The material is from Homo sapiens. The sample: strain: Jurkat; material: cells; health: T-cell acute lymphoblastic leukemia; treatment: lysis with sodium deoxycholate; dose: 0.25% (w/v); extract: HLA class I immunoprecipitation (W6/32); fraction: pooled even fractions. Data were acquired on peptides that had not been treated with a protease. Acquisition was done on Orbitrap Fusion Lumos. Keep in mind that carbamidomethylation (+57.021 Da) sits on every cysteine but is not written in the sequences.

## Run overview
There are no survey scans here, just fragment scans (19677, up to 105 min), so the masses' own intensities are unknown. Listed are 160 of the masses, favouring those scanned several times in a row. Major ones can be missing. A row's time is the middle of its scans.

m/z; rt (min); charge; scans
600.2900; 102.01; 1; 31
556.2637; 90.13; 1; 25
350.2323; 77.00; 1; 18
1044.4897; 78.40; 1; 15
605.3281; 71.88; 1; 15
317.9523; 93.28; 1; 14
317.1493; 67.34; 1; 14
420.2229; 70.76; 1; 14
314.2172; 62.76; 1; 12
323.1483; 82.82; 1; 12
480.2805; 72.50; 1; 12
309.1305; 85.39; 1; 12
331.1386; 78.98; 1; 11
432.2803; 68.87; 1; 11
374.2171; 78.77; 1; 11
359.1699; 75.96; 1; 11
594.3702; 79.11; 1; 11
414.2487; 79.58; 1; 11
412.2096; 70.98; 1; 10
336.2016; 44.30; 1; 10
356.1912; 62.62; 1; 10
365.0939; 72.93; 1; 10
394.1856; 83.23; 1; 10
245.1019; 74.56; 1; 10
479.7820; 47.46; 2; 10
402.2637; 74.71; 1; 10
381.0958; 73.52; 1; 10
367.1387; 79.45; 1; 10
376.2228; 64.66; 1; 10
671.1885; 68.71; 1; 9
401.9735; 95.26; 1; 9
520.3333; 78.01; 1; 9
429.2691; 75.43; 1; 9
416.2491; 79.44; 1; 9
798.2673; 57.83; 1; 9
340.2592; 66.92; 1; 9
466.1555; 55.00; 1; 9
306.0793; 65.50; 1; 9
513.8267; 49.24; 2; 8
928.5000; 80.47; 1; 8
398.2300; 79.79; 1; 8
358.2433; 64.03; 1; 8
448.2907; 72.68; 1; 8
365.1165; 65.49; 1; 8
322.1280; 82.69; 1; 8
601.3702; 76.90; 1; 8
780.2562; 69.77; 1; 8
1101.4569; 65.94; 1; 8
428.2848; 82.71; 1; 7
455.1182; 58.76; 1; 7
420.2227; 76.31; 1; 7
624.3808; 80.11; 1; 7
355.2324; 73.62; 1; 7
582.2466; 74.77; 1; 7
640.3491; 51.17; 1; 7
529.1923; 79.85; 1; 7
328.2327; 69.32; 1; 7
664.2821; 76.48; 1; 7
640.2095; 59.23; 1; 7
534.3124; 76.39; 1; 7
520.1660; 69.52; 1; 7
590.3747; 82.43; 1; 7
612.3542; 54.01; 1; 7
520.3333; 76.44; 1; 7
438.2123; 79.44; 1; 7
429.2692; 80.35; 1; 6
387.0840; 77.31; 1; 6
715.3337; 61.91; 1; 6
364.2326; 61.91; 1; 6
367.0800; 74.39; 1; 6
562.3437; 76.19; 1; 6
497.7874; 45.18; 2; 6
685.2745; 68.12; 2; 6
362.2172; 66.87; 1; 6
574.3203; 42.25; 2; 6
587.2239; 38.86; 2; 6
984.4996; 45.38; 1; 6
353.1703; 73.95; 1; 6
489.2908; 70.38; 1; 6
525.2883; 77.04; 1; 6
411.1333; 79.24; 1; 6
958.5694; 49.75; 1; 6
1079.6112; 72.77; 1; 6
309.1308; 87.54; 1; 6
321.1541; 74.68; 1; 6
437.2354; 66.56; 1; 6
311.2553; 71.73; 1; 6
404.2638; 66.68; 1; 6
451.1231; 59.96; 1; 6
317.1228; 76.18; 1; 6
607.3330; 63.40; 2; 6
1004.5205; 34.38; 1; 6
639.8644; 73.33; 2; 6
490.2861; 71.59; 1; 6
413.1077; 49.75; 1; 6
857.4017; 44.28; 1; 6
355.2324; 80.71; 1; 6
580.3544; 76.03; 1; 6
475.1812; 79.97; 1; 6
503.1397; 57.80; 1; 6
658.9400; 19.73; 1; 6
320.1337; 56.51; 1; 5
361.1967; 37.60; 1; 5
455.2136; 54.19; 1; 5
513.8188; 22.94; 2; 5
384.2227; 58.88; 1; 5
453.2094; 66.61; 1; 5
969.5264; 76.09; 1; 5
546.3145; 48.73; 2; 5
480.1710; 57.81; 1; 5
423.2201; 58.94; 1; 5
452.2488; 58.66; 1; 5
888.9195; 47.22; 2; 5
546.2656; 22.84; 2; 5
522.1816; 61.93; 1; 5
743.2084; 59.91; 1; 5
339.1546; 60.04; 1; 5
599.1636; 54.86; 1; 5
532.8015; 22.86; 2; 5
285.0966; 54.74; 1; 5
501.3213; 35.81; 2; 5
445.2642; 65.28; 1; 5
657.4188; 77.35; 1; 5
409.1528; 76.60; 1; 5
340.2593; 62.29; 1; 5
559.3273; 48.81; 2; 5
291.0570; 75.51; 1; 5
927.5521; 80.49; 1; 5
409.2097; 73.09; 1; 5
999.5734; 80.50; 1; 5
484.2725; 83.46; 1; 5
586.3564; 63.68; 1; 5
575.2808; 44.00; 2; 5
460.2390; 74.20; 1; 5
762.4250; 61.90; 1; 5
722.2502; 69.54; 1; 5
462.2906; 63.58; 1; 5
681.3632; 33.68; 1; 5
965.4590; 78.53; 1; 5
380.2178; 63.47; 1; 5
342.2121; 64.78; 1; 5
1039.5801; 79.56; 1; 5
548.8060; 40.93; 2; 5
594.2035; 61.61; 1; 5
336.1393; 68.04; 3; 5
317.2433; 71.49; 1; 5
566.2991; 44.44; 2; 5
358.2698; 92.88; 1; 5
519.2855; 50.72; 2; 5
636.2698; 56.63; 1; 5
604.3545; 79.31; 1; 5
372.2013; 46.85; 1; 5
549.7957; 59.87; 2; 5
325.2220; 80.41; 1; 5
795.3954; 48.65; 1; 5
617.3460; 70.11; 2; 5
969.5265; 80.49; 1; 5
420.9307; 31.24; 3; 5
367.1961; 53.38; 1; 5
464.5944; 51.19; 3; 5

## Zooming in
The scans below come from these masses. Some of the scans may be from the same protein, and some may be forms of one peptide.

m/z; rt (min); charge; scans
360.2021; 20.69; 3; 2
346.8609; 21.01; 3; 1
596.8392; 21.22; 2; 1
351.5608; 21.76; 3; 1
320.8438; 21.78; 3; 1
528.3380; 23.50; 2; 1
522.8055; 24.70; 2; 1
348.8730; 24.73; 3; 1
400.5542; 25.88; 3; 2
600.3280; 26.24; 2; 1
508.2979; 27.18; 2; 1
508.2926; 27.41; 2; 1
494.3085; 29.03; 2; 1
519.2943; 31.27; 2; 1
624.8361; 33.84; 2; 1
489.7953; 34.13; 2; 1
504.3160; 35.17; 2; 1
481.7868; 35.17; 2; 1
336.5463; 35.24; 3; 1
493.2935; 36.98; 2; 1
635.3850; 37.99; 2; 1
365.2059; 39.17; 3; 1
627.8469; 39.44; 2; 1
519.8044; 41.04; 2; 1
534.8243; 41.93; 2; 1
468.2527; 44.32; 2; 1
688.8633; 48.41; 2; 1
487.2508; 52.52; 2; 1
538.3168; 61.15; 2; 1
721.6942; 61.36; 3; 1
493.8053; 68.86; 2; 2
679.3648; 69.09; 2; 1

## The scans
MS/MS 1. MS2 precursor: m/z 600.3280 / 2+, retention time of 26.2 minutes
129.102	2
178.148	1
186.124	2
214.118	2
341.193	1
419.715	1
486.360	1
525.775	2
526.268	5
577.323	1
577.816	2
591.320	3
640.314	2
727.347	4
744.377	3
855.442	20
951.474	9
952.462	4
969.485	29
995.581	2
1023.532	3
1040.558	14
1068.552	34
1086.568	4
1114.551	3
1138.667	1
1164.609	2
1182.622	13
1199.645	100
Assignments: int. NV-CO = 186.124; int. NV = 214.118; b3 = 341.193; b8-NH3^2+ = 419.715; b10-H2O^2+ = 525.775; b5 = 526.268; prec-H2O^2+ = 591.320; b6 = 640.314; b7 = 727.347; b8 = 855.442; b9-H2O = 951.474; b9-NH3 = 952.462; b9 = 969.485; a10 = 1040.558; b10 = 1068.552; prec = 1199.645
Top hit: SPRQGNSKNVL (prob. 0.99)

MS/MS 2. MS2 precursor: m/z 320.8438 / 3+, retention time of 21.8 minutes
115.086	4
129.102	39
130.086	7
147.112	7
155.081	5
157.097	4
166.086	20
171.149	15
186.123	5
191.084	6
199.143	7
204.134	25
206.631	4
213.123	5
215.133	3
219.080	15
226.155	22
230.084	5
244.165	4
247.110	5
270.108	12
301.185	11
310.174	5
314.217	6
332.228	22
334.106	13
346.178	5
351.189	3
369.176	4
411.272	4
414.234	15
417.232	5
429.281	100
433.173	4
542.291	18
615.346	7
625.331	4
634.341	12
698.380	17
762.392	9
Assignments: y1-H2O = 129.102; y1-NH3 = 130.086; y1 = 147.112; a2 = 171.149; y2-H2O = 186.123; int. M(ox)A-CO = 191.084; b2 = 199.143; y2 = 204.134; y4-NH3^2+ = 206.631; int. M(ox)A = 219.080; int. PK = 226.155; int. VM(ox) = 247.110; y3-H2O = 314.217; y3 = 332.228; int. M(ox)AD = 334.106; b3 = 346.178; y4-H2O = 411.272; y4 = 429.281; int. VM(ox)AD = 433.173; y6 = 615.346; y7-CH4SO = 698.380
Top hit: VVM(ox)ADPKGK (prob. 0.99)

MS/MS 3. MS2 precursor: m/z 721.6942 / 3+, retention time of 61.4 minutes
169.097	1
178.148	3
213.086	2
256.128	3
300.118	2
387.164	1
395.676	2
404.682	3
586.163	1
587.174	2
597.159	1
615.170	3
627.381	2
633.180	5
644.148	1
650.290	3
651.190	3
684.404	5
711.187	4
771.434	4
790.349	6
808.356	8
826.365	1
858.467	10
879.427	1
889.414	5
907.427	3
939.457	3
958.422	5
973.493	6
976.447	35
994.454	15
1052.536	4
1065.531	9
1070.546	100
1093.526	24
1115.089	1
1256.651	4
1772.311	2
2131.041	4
Assignments: int. PD = 213.086; int. PDS = 300.118; b7-H2O^2+ = 395.676; b7^2+ = 404.682; y5 = 627.381; b5 = 650.290; y6 = 684.404; y7 = 771.434; b7-H2O = 790.349; b7 = 808.356; y8 = 858.467; a8 = 879.427; b8-H2O = 889.414; b8 = 907.427; y9 = 973.493; b9-H2O = 976.447; b9 = 994.454; y10-H2O = 1052.536; a10 = 1065.531; y10 = 1070.546; b10 = 1093.526; y12 = 1256.651
Top hit: RTDYNASVSVPDSSGPERIL (prob. 0.99)

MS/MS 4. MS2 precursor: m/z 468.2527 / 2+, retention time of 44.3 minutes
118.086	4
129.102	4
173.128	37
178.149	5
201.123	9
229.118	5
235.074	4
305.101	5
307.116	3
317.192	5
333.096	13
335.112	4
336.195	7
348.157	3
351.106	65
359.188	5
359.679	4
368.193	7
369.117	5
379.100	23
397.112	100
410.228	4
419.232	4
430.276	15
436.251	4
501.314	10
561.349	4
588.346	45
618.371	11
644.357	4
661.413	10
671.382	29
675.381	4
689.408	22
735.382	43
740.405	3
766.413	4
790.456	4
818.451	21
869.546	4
Assignments: a2 = 173.128; b2 = 201.123; y3 = 317.192; y7-CH4SO^2+ = 336.195; b3 = 348.157; y7-H2O^2+ = 359.188; y7-NH3^2+ = 359.679; y7^2+ = 368.193; y4 = 430.276; prec-CH4SO^2+ = 436.251; y5 = 501.314; y6 = 588.346; y7-CH4SO = 671.382; y7 = 735.382
Top hit: SLM(ox)SALAAR (prob. 0.99)

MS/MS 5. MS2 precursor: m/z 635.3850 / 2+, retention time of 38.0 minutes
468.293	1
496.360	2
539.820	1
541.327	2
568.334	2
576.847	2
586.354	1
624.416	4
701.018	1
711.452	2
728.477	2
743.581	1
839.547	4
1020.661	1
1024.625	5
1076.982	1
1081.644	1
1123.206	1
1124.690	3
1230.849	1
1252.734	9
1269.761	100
Assignments: b8-H2O^2+ = 468.293; b4 = 496.360; b10^2+ = 541.327; b11-NH3^2+ = 568.334; b11^2+ = 576.847; b5 = 624.416; b6 = 711.452; b7 = 839.547; b9 = 1024.625; b10 = 1081.644; prec = 1269.761
Top hit: RILLQSKNAGAV (prob. 0.99)

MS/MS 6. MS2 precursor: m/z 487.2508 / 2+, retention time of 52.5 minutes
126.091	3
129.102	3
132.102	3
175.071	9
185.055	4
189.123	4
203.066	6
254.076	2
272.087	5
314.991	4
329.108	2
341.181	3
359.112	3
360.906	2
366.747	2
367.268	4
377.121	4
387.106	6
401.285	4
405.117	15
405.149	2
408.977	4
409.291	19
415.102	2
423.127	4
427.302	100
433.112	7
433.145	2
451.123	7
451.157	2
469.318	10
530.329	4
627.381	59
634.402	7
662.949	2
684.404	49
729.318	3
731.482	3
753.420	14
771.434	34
Compared with scan 3, the neutral mass is about 1189.57 Da lighter. Recurring here: that scan's y5, y6 and y7.
Assignments: y1 = 132.102; a2 = 175.071; b2-H2O = 185.055; b2 = 203.066; b3-H2O = 272.087; b4-H2O = 329.108; y3 = 401.285; y4 = 530.329; y5 = 627.381; y6 = 684.404; b7 = 729.318; y7-H2O = 753.420; y7 = 771.434
Top hit: DSSGPERIL (prob. 0.99)

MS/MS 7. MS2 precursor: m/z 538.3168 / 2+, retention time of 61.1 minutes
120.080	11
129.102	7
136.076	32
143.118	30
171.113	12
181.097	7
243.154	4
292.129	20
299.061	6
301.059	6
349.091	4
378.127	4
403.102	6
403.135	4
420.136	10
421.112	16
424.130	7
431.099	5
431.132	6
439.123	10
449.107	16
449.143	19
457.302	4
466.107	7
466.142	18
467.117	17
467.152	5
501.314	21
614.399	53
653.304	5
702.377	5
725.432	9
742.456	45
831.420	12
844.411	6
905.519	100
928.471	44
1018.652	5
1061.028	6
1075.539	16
Assignments: Y immonium = 136.076; a2 = 143.118; b2 = 171.113; int. YQ = 292.129; y4 = 501.314; y5 = 614.399; y6-NH3 = 725.432; y6 = 742.456; y7 = 905.519
Top hit: AVYQINVLR (prob. 0.99)

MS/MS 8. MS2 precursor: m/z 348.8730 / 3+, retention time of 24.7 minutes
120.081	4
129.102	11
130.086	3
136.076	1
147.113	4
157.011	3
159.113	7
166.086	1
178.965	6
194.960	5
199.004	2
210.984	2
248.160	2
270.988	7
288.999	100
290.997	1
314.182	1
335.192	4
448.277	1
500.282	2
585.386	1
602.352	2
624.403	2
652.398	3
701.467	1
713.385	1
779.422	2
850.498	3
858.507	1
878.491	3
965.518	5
Assignments: y1-H2O = 129.102; y1-NH3 = 130.086; y1 = 147.113; a2 = 159.113; y2 = 248.160; y3 = 335.192; y4 = 448.277; b5 = 500.282; y6 = 602.352; y7-NH3 = 713.385; y8 = 858.507
Top hit: SVKQGPISTK (prob. 0.90)

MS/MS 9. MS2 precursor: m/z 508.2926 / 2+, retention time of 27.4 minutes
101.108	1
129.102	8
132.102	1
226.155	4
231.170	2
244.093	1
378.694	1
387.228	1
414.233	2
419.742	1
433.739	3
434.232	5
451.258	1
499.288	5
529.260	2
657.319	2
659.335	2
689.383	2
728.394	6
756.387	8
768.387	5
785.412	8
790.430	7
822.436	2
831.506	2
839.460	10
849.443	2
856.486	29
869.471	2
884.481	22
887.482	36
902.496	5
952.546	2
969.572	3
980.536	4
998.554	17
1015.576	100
Assignments: a1 = 101.108; y1 = 132.102; b2 = 226.155; y2 = 231.170; b4 = 414.233; b8-H2O^2+ = 433.739; b8-NH3^2+ = 434.232; prec-H2O^2+ = 499.288; int. PTSKD = 529.260; int. PTSKDQ = 657.319; y6 = 689.383; b7-NH3 = 768.387; b7 = 785.412; y7 = 790.430; a8 = 856.486; y8-H2O = 869.471; b8 = 884.481; y8 = 887.482; prec = 1015.576
Top hit: KPTSKDQVL (prob. 0.99)

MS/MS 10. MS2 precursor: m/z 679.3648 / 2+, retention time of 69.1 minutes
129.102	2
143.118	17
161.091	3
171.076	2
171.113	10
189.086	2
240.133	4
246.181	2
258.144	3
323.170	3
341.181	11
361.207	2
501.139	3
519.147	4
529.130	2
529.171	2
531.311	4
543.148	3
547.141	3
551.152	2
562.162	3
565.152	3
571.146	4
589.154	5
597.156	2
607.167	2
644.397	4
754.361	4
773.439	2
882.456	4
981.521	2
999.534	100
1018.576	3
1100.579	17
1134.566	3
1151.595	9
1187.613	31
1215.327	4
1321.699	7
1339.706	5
Assignments: a2 = 143.118; int. ST-CO = 161.091; int. ST-H2O = 171.076; b2 = 171.113; int. ST = 189.086; b3-H2O = 240.133; y2 = 246.181; b3 = 258.144; b4-H2O = 341.181; y3 = 361.207; y5 = 531.311; y6 = 644.397; y7 = 773.439; y9-H2O = 981.521; y9 = 999.534; y10 = 1100.579; y11 = 1187.613
Top hit: GISTPEELGLDKV (prob. 0.99)

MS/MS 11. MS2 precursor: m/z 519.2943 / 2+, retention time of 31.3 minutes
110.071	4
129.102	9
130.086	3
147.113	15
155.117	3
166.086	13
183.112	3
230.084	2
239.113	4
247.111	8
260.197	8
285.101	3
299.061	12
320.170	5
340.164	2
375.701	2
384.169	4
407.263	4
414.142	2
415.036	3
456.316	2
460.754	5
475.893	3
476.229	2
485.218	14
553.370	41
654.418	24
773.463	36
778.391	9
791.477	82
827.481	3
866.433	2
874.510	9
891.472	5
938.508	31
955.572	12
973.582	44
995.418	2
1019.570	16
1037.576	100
Assignments: H immonium = 110.071; y1-H2O = 129.102; y1-NH3 = 130.086; y1 = 147.113; b2-CH4SO = 183.112; int. HT = 239.113; b2 = 247.111; y2 = 260.197; int. M(ox)H = 285.101; b3-CH4SO = 320.170; b6^2+ = 340.164; b3 = 384.169; int. PPVL = 407.263; y4 = 456.316; y8-H2O^2+ = 460.754; b4 = 485.218; y5 = 553.370; y6 = 654.418; y7-H2O = 773.463; b7 = 778.391; y7 = 791.477; b8-CH4SO = 827.481; y8-CH4SO = 874.510; b8 = 891.472; y8 = 938.508; prec = 1037.576
Top hit: VM(ox)HTPPVLK (prob. 0.99)

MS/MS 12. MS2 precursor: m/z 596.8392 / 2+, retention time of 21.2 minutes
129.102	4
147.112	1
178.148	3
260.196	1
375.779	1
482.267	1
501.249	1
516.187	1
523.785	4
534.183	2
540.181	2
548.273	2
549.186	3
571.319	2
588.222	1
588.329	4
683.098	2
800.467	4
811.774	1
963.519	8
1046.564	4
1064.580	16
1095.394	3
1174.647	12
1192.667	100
Assignments: y1-H2O = 129.102; y1 = 147.112; y2 = 260.196; y8^2+ = 482.267; b9^2+ = 523.785; y5 = 571.319; prec-NH3^2+ = 588.329; y7 = 800.467; y8 = 963.519; b9 = 1046.564; y9 = 1064.580; prec = 1192.667
Top hit: KTYTKSSHLK (prob. 0.99)

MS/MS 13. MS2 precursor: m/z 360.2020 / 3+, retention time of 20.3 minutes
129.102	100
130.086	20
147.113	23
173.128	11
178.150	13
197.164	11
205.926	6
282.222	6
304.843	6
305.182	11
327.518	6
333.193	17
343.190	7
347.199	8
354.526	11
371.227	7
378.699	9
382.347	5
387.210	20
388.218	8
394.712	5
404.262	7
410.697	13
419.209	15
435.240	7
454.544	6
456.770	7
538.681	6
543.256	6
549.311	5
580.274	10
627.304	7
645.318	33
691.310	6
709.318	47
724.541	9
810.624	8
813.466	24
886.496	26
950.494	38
Assignments: y1-H2O = 129.102; y1-NH3 = 130.086; y1 = 147.113; y3 = 305.182; prec-NH3^3+ = 354.526; int. LKE = 371.227; y7-CH4SO^2+ = 387.210; y4-CH4SO = 388.218; y7-NH3^2+ = 410.697; y7^2+ = 419.209; y5 = 580.274; y6-CH4SO = 645.318; y6-H2O = 691.310; y6 = 709.318; y8-CH4SO = 886.496; y8 = 950.494
Top hit: KLKEQM(ox)SAK (prob. 0.99)

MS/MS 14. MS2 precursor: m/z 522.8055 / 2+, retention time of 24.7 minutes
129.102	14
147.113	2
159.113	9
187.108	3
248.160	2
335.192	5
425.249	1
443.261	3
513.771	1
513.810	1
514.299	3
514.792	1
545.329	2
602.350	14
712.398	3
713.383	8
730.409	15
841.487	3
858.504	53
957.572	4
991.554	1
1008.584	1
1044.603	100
The same neutral mass as scan 8, in a different charge state and at about the same time. Shared peaks include scan 8's y1, y2, y3, y6 and y8.
Assignments: y1-H2O = 129.102; y1 = 147.113; a2 = 159.113; b2 = 187.108; y2 = 248.160; y3 = 335.192; b4-H2O = 425.249; b4 = 443.261; y5 = 545.329; y6 = 602.350; y7-H2O = 712.398; y7-NH3 = 713.383; y7 = 730.409; y8 = 858.504; y9 = 957.572; prec = 1044.603
Top hit: SVKQGPISTK (prob. 0.99)

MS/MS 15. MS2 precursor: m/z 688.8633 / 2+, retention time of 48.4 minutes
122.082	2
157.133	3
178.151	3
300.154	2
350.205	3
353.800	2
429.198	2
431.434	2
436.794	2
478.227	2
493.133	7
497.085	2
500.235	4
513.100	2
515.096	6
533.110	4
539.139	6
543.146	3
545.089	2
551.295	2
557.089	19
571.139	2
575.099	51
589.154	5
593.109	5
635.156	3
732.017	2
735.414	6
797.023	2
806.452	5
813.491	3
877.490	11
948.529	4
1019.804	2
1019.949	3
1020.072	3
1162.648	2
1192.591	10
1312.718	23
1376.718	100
Assignments: a2 = 157.133; b3 = 300.154; b4 = 429.198; b5 = 500.235; y4 = 551.295; y6 = 735.414; y7 = 806.452; y8-CH4SO = 813.491; y8 = 877.490; y9 = 948.529; y11 = 1192.591; prec = 1376.718
Top hit: ALDEAAAALTRM(ox)K (prob. 0.99)

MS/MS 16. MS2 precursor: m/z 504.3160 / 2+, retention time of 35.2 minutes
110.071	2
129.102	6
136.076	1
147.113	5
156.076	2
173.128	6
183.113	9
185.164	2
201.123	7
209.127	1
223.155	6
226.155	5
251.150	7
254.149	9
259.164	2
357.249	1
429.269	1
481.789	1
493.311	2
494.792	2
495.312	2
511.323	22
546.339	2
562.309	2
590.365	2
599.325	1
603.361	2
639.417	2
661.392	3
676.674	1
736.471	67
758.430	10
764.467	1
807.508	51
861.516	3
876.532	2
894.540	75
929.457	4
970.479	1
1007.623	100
Assignments: y1-H2O = 129.102; y1 = 147.113; a2 = 173.128; b2-H2O = 183.113; b2 = 201.123; int. PK = 226.155; b3-H2O = 254.149; y3 = 357.249; prec-H2O^2+ = 495.312; y5 = 511.323; int. PKPGPL = 590.365; y6 = 639.417; y7 = 736.471; y8 = 807.508; b9 = 861.516; y9-H2O = 876.532; y9 = 894.540; prec = 1007.623
Top hit: ISAPKPGPLK (prob. 0.99)

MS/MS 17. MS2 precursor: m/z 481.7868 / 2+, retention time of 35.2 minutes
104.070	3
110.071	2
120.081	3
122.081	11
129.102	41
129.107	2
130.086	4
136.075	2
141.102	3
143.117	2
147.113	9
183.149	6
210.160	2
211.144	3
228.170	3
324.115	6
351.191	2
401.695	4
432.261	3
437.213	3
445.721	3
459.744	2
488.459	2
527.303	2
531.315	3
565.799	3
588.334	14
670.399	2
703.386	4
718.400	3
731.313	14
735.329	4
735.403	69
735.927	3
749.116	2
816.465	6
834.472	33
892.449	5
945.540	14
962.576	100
Assignments: F immonium = 120.081; y1-H2O = 129.102; y1-NH3 = 130.086; y1 = 147.113; b2-H2O = 210.160; b2-NH3 = 211.144; b2 = 228.170; b4 = 432.261; y5 = 531.315; y6 = 588.334; b7 = 703.386; y7 = 735.403; b8 = 816.465; y8 = 834.472
Top hit: KVFGPSSLK (prob. 0.99)

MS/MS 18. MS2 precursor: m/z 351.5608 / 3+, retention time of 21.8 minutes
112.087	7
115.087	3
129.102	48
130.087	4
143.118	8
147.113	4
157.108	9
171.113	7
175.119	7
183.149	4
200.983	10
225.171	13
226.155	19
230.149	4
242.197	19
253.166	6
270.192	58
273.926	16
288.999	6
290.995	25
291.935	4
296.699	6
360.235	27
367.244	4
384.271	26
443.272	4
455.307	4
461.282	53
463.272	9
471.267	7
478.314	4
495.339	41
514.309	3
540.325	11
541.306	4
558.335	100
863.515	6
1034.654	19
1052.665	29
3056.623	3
Assignments: R-NH3 immonium = 112.087; y1-H2O = 157.108; y1 = 175.119; int. PK = 226.155; int. TK = 230.149; a2 = 242.197; b2-NH3 = 253.166; b2 = 270.192; b5^2+ = 296.699; y3 = 360.235; b3 = 367.244; y4-H2O = 443.272; y4 = 461.282; b4-NH3 = 478.314; b4 = 495.339; y5-H2O = 540.325; y5-NH3 = 541.306; y5 = 558.335; prec = 1052.665
Top hit: RLPKPTKGR (prob. 0.99)

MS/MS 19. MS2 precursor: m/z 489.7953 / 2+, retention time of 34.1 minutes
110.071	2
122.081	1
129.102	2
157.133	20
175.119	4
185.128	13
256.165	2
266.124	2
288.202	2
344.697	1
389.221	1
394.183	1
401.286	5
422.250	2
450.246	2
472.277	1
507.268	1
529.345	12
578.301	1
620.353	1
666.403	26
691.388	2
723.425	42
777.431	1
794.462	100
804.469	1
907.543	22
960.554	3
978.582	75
Assignments: H immonium = 110.071; a2 = 157.133; y1 = 175.119; b2 = 185.128; b3 = 256.165; int. HQ = 266.124; y2 = 288.202; y7-NH3^2+ = 389.221; int. AGHQ = 394.183; y3 = 401.286; a5 = 422.250; b5 = 450.246; y4 = 529.345; b6 = 578.301; y5 = 666.403; b7 = 691.388; y6 = 723.425; y7-NH3 = 777.431; y7 = 794.462; b8 = 804.469; y8 = 907.543; prec = 978.582
Top hit: ALAGHQLIR (prob. 0.99)

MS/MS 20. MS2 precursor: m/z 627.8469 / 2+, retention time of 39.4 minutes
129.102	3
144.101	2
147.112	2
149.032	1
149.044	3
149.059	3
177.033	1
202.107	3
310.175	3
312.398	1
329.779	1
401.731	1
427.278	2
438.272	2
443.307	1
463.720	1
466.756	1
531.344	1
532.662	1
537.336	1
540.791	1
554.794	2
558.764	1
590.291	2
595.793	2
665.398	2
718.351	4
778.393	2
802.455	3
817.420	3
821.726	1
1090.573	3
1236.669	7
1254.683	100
Assignments: y1-H2O = 129.102; y1 = 147.112; y2 = 310.175; y6^2+ = 401.731; y3 = 438.272; y4 = 537.336; b9^2+ = 554.794; b5 = 590.291; y5 = 665.398; b6 = 718.351; y6 = 802.455; b7 = 817.420; b9-H2O = 1090.573; prec = 1254.683
Top hit: (pyro)-QVLEHQVKYK (prob. 0.99)

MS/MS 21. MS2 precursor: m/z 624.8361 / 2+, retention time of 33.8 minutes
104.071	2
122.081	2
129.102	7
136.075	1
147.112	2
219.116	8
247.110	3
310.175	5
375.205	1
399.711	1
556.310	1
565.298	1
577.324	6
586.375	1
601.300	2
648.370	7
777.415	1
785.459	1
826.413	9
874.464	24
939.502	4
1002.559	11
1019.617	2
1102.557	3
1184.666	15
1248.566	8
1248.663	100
Assignments: y1-H2O = 129.102; Y immonium = 136.075; y1 = 147.112; a2 = 219.116; b2 = 247.110; y2 = 310.175; b3 = 375.205; int. PEPQI = 565.298; b5 = 601.300; y5 = 648.370; y6 = 777.415; b7 = 826.413; y7 = 874.464; b8 = 939.502; y8 = 1002.559; b9 = 1102.557; prec = 1248.663
Top hit: M(ox)VKPEPQIYK (prob. 0.99)

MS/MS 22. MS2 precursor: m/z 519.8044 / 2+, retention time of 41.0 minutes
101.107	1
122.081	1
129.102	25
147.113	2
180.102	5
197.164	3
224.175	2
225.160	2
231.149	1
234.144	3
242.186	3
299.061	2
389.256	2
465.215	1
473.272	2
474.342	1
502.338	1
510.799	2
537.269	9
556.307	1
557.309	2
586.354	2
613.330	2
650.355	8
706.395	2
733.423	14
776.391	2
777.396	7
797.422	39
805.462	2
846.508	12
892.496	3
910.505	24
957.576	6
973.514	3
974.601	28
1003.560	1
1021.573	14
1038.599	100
Assignments: a1 = 101.107; y1-H2O = 129.102; y1 = 147.113; b2-H2O = 224.175; b2-NH3 = 225.160; y2 = 234.144; b2 = 242.186; b3 = 389.256; int. FIGM(ox) = 465.215; y5-CH4SO = 473.272; a4 = 474.342; b4 = 502.338; prec-H2O^2+ = 510.799; y5 = 537.269; y6-CH4SO = 586.354; y6 = 650.355; b6 = 706.395; y7-CH4SO = 733.423; y7 = 797.422; b7 = 805.462; y8-CH4SO = 846.508; b8 = 892.496; y8 = 910.505; prec = 1038.599
Top hit: KLFIGM(ox)VSK (prob. 0.99)

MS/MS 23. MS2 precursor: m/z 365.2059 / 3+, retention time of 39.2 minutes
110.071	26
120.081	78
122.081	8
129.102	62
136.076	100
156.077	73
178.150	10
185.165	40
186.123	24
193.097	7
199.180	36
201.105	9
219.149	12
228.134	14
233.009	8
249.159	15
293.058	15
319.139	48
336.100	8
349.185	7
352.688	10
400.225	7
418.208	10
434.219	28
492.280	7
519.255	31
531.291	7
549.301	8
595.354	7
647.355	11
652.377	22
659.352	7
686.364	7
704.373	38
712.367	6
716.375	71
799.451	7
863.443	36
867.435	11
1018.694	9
Assignments: H immonium = 110.071; Y immonium = 136.076; y1 = 156.077; int. GK = 186.123; a2 = 199.180; y2 = 319.139; int. YGK = 349.185; y6^2+ = 352.688; y3 = 418.208; y7^2+ = 434.219; int. KTVY = 492.280; y4 = 519.255; y5 = 647.355; y6-H2O = 686.364; y6 = 704.373; y7 = 867.435
Top hit: LIYGKTVYH (prob. 0.99)

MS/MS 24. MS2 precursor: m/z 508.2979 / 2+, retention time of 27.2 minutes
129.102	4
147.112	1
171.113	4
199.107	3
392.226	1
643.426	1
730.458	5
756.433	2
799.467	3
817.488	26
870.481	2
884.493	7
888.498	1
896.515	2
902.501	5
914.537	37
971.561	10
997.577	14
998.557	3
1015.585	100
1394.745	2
Assignments: a2 = 171.113; b2 = 199.107; y5 = 643.426; y6 = 730.458; b7 = 756.433; y7-H2O = 799.467; y7 = 817.488; b8 = 884.493; y8-H2O = 896.515; y8 = 914.537; prec = 1015.585
Top hit: TPSSVRKQL (prob. 0.99)

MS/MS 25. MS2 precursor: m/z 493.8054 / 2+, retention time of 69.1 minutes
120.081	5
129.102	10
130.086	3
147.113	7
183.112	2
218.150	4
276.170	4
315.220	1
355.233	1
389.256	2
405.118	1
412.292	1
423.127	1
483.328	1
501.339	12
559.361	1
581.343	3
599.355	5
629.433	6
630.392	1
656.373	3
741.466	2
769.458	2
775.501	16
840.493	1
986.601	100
Assignments: F immonium = 120.081; y1-H2O = 129.102; y1-NH3 = 130.086; y1 = 147.113; a2 = 183.112; y2 = 218.150; y6^2+ = 315.220; int. LGLA = 355.233; int. FKL = 389.256; int. KLGL = 412.292; y5 = 501.339; b5-H2O = 581.343; b5 = 599.355; y6 = 629.433; b6 = 656.373; a7 = 741.466; b7 = 769.458; b8 = 840.493; prec = 986.601
Top hit: (pyro)-QVFKLGLAK (prob. 0.99)

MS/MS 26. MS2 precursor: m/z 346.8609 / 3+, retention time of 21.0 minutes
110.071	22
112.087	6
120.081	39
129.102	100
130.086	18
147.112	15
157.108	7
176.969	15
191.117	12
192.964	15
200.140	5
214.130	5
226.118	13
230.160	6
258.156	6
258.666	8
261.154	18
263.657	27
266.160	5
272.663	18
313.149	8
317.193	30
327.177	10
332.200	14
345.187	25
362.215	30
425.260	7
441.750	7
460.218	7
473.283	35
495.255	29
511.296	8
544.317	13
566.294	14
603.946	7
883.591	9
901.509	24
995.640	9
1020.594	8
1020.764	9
Assignments: R-NH3 immonium = 112.087; F immonium = 120.081; y1-H2O = 129.102; y1-NH3 = 130.086; y1 = 147.112; int. KA = 200.140; a2 = 230.160; b2 = 258.156; y2 = 261.154; b5-H2O^2+ = 263.657; b5^2+ = 272.663; a3 = 317.193; b3-H2O = 327.177; b3 = 345.187; b4 = 473.283; y4 = 495.255; b5 = 544.317; y5 = 566.294
Top hit: RTSKAFSNK (prob. 0.99)

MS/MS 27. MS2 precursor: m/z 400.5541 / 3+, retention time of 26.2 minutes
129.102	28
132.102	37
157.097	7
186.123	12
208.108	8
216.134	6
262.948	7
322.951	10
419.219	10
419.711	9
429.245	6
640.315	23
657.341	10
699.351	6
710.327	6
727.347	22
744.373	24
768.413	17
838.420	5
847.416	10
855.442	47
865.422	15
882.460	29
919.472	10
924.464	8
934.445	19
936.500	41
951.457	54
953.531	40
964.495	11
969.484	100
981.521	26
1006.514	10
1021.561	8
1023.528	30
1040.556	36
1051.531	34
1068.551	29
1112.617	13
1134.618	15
The same neutral mass as scan 1, in a different charge state and at about the same time. Recurring here: scan 1's b6, b7, b8, b9 and b10.
Assignments: y1 = 132.102; a2 = 157.097; int. SK = 216.134; b8-H2O^2+ = 419.219; b8-NH3^2+ = 419.711; int. SKNV = 429.245; b6 = 640.315; a7 = 699.351; b7-NH3 = 710.327; b7 = 727.347; b8-NH3 = 838.420; b8 = 855.442; b9 = 969.484; a10 = 1040.556; b10-NH3 = 1051.531; b10 = 1068.551; y10 = 1112.617
Top hit: SPRQGNSKNVL (prob. 0.99)

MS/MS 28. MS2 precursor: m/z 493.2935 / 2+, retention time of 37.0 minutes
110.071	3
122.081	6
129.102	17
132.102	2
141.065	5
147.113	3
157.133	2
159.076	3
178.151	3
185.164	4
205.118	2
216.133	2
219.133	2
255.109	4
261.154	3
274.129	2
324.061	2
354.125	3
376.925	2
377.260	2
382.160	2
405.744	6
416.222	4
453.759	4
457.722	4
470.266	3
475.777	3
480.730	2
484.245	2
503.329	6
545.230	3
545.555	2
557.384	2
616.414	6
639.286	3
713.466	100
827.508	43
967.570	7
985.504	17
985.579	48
Assignments: y1-H2O = 129.102; b2-H2O = 141.065; y1 = 147.113; b2 = 159.076; b3-H2O = 255.109; y7-NH3^2+ = 405.744; y4 = 503.329; y5 = 616.414; y6 = 713.466; y7 = 827.508; prec = 985.579
Top hit: GTNPLSRLK (prob. 0.99)

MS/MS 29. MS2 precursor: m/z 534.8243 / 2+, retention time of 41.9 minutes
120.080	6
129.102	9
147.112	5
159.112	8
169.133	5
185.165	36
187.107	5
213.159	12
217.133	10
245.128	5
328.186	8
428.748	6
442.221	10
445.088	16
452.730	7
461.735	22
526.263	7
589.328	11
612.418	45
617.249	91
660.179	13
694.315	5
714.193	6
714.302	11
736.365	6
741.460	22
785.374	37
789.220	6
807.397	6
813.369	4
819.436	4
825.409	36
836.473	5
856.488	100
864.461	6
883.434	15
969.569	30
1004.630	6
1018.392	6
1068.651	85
Assignments: y1-H2O = 129.102; y1 = 147.112; a2 = 185.165; b2 = 213.159; b3 = 328.186; y7^2+ = 428.748; y5 = 612.418; y6 = 741.460; y7 = 856.488; y8 = 969.569
Top hit: VIDEPVRLK (prob. 0.99)

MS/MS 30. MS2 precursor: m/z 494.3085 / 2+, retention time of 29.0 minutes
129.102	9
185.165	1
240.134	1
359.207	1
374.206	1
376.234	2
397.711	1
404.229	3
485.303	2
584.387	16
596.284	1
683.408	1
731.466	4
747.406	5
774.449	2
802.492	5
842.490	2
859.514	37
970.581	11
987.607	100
Assignments: y1-H2O = 129.102; b3-NH3 = 240.134; a4 = 376.234; b4 = 404.229; prec-H2O^2+ = 485.303; y5 = 584.387; y7 = 802.492; y8-NH3 = 842.490; y8 = 859.514; prec = 987.607
Top hit: KGAFPARLK (prob. 0.99)

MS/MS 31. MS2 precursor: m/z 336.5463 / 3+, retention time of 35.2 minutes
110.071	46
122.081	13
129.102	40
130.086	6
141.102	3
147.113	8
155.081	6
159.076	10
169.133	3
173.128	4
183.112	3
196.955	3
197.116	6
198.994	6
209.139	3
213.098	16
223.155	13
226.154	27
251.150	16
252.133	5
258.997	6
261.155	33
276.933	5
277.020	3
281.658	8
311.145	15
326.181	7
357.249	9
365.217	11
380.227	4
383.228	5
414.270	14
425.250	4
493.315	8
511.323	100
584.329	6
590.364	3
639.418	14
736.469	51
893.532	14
Same neutral mass as scan 16, in a different charge state and at about the same time. Recurring here: scan 16's y1, y3, y5, y6 and y7.
Assignments: y1-H2O = 129.102; y1-NH3 = 130.086; y1 = 147.113; a2 = 173.128; b2-H2O = 183.112; int. PGP = 252.133; y3 = 357.249; int. PGPL = 365.217; int. PKPG = 380.227; y4 = 414.270; y5 = 511.323; int. PKPGPL = 590.364; y6 = 639.418; y7 = 736.469
Top hit: ISAPKPGPLK (prob. 0.99)

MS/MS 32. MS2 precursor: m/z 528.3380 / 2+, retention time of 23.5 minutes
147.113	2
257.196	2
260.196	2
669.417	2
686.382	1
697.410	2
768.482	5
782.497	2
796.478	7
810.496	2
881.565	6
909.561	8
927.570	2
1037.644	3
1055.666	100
Assignments: y1 = 147.113; y2 = 260.196; a6 = 669.417; b6 = 697.410; a7 = 768.482; b7 = 796.478; a8 = 881.565; b8 = 909.561; prec = 1055.666
Top hit: RQKQGVVLK (prob. 0.90)

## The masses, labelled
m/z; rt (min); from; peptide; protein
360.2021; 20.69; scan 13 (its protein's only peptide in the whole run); KLKEQM(ox)SAK; EXOC6 (rests on one peptide)
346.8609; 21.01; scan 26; RTSKAFSNK; XPOT
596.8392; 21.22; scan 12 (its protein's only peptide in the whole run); KTYTKSSHLK; KLF2 (or a close relative) (rests on one peptide)
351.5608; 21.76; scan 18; RLPKPTKGR; SPTBN1
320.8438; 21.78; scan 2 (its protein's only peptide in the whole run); VVM(ox)ADPKGK; DMAC1 (rests on one peptide)
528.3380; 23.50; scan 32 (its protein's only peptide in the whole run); RQKQGVVLK; EIF2AK2 (rests on one peptide)
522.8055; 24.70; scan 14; SVKQGPISTK; FCHO1
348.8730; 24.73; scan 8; SVKQGPISTK; FCHO1
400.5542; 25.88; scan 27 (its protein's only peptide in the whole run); SPRQGNSKNVL; NR1D1 (rests on one peptide)
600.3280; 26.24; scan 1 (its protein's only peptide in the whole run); SPRQGNSKNVL; NR1D1 (rests on one peptide)
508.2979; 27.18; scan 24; TPSSVRKQL; ANKHD1
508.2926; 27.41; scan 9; KPTSKDQVL; CKAP5
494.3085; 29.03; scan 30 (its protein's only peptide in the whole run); KGAFPARLK; PTPN9 (rests on one peptide)
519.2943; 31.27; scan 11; VM(ox)HTPPVLK; MKI67
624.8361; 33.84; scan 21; M(ox)VKPEPQIYK; EPHX2
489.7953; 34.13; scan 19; ALAGHQLIR; PRKDC
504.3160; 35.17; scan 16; ISAPKPGPLK; CKAP5
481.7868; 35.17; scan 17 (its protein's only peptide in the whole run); KVFGPSSLK; RLF (rests on one peptide)
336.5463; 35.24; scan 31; ISAPKPGPLK; CKAP5
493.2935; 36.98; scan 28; GTNPLSRLK; HDAC7
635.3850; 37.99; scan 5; RILLQSKNAGAV; HNRNPK
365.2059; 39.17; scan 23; LIYGKTVYH; ZAP70
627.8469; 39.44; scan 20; (pyro)-QVLEHQVKYK; XPOT
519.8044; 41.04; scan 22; KLFIGM(ox)VSK; CELF2
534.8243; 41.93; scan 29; VIDEPVRLK; MKI67
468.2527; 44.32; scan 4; SLM(ox)SALAAR; MTHFD2
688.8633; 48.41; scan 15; ALDEAAAALTRM(ox)K; ANKHD1
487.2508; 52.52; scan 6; DSSGPERIL; HNRNPK
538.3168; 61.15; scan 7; AVYQINVLR; CELF2
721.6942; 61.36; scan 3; RTDYNASVSVPDSSGPERIL; HNRNPK
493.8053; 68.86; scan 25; (pyro)-QVFKLGLAK; RPS9
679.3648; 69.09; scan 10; GISTPEELGLDKV; COX5A

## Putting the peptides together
- Scans 3, 5 and 6: 3 peptides of Heterogeneous nuclear ribonucleoprotein K (HNRNPK, P61978). These scans cover residues 46-57 and 69-88 of its 463 residues.
- Scans 7 and 22: 2 peptides of CUGBP Elav-like family member 2 (CELF2, O95319). These scans cover residues 65-73 and 133-141 of its 508 residues.
- Scans 9, 16 and 31: 2 peptides of Cytoskeleton-associated protein 5 (CKAP5, Q14008). These scans cover residues 535-544 and 1062-1070 of its 2032 residues.
- Scans 11 and 29: 2 peptides of Proliferation marker protein Ki-67 (MKI67, P46013). These scans cover residues 75-83 and 540-548 of its 3256 residues.
- Scans 15 and 24: 2 peptides of Ankyrin repeat and KH domain-containing protein 1 (ANKHD1, Q8IWZ3). These scans cover residues 182-194 and 1954-1962 of its 2542 residues.
- Scans 20 and 26: 2 peptides of Exportin-T (XPOT, O43592). These scans cover residues 58-67 and 660-668 of its 962 residues.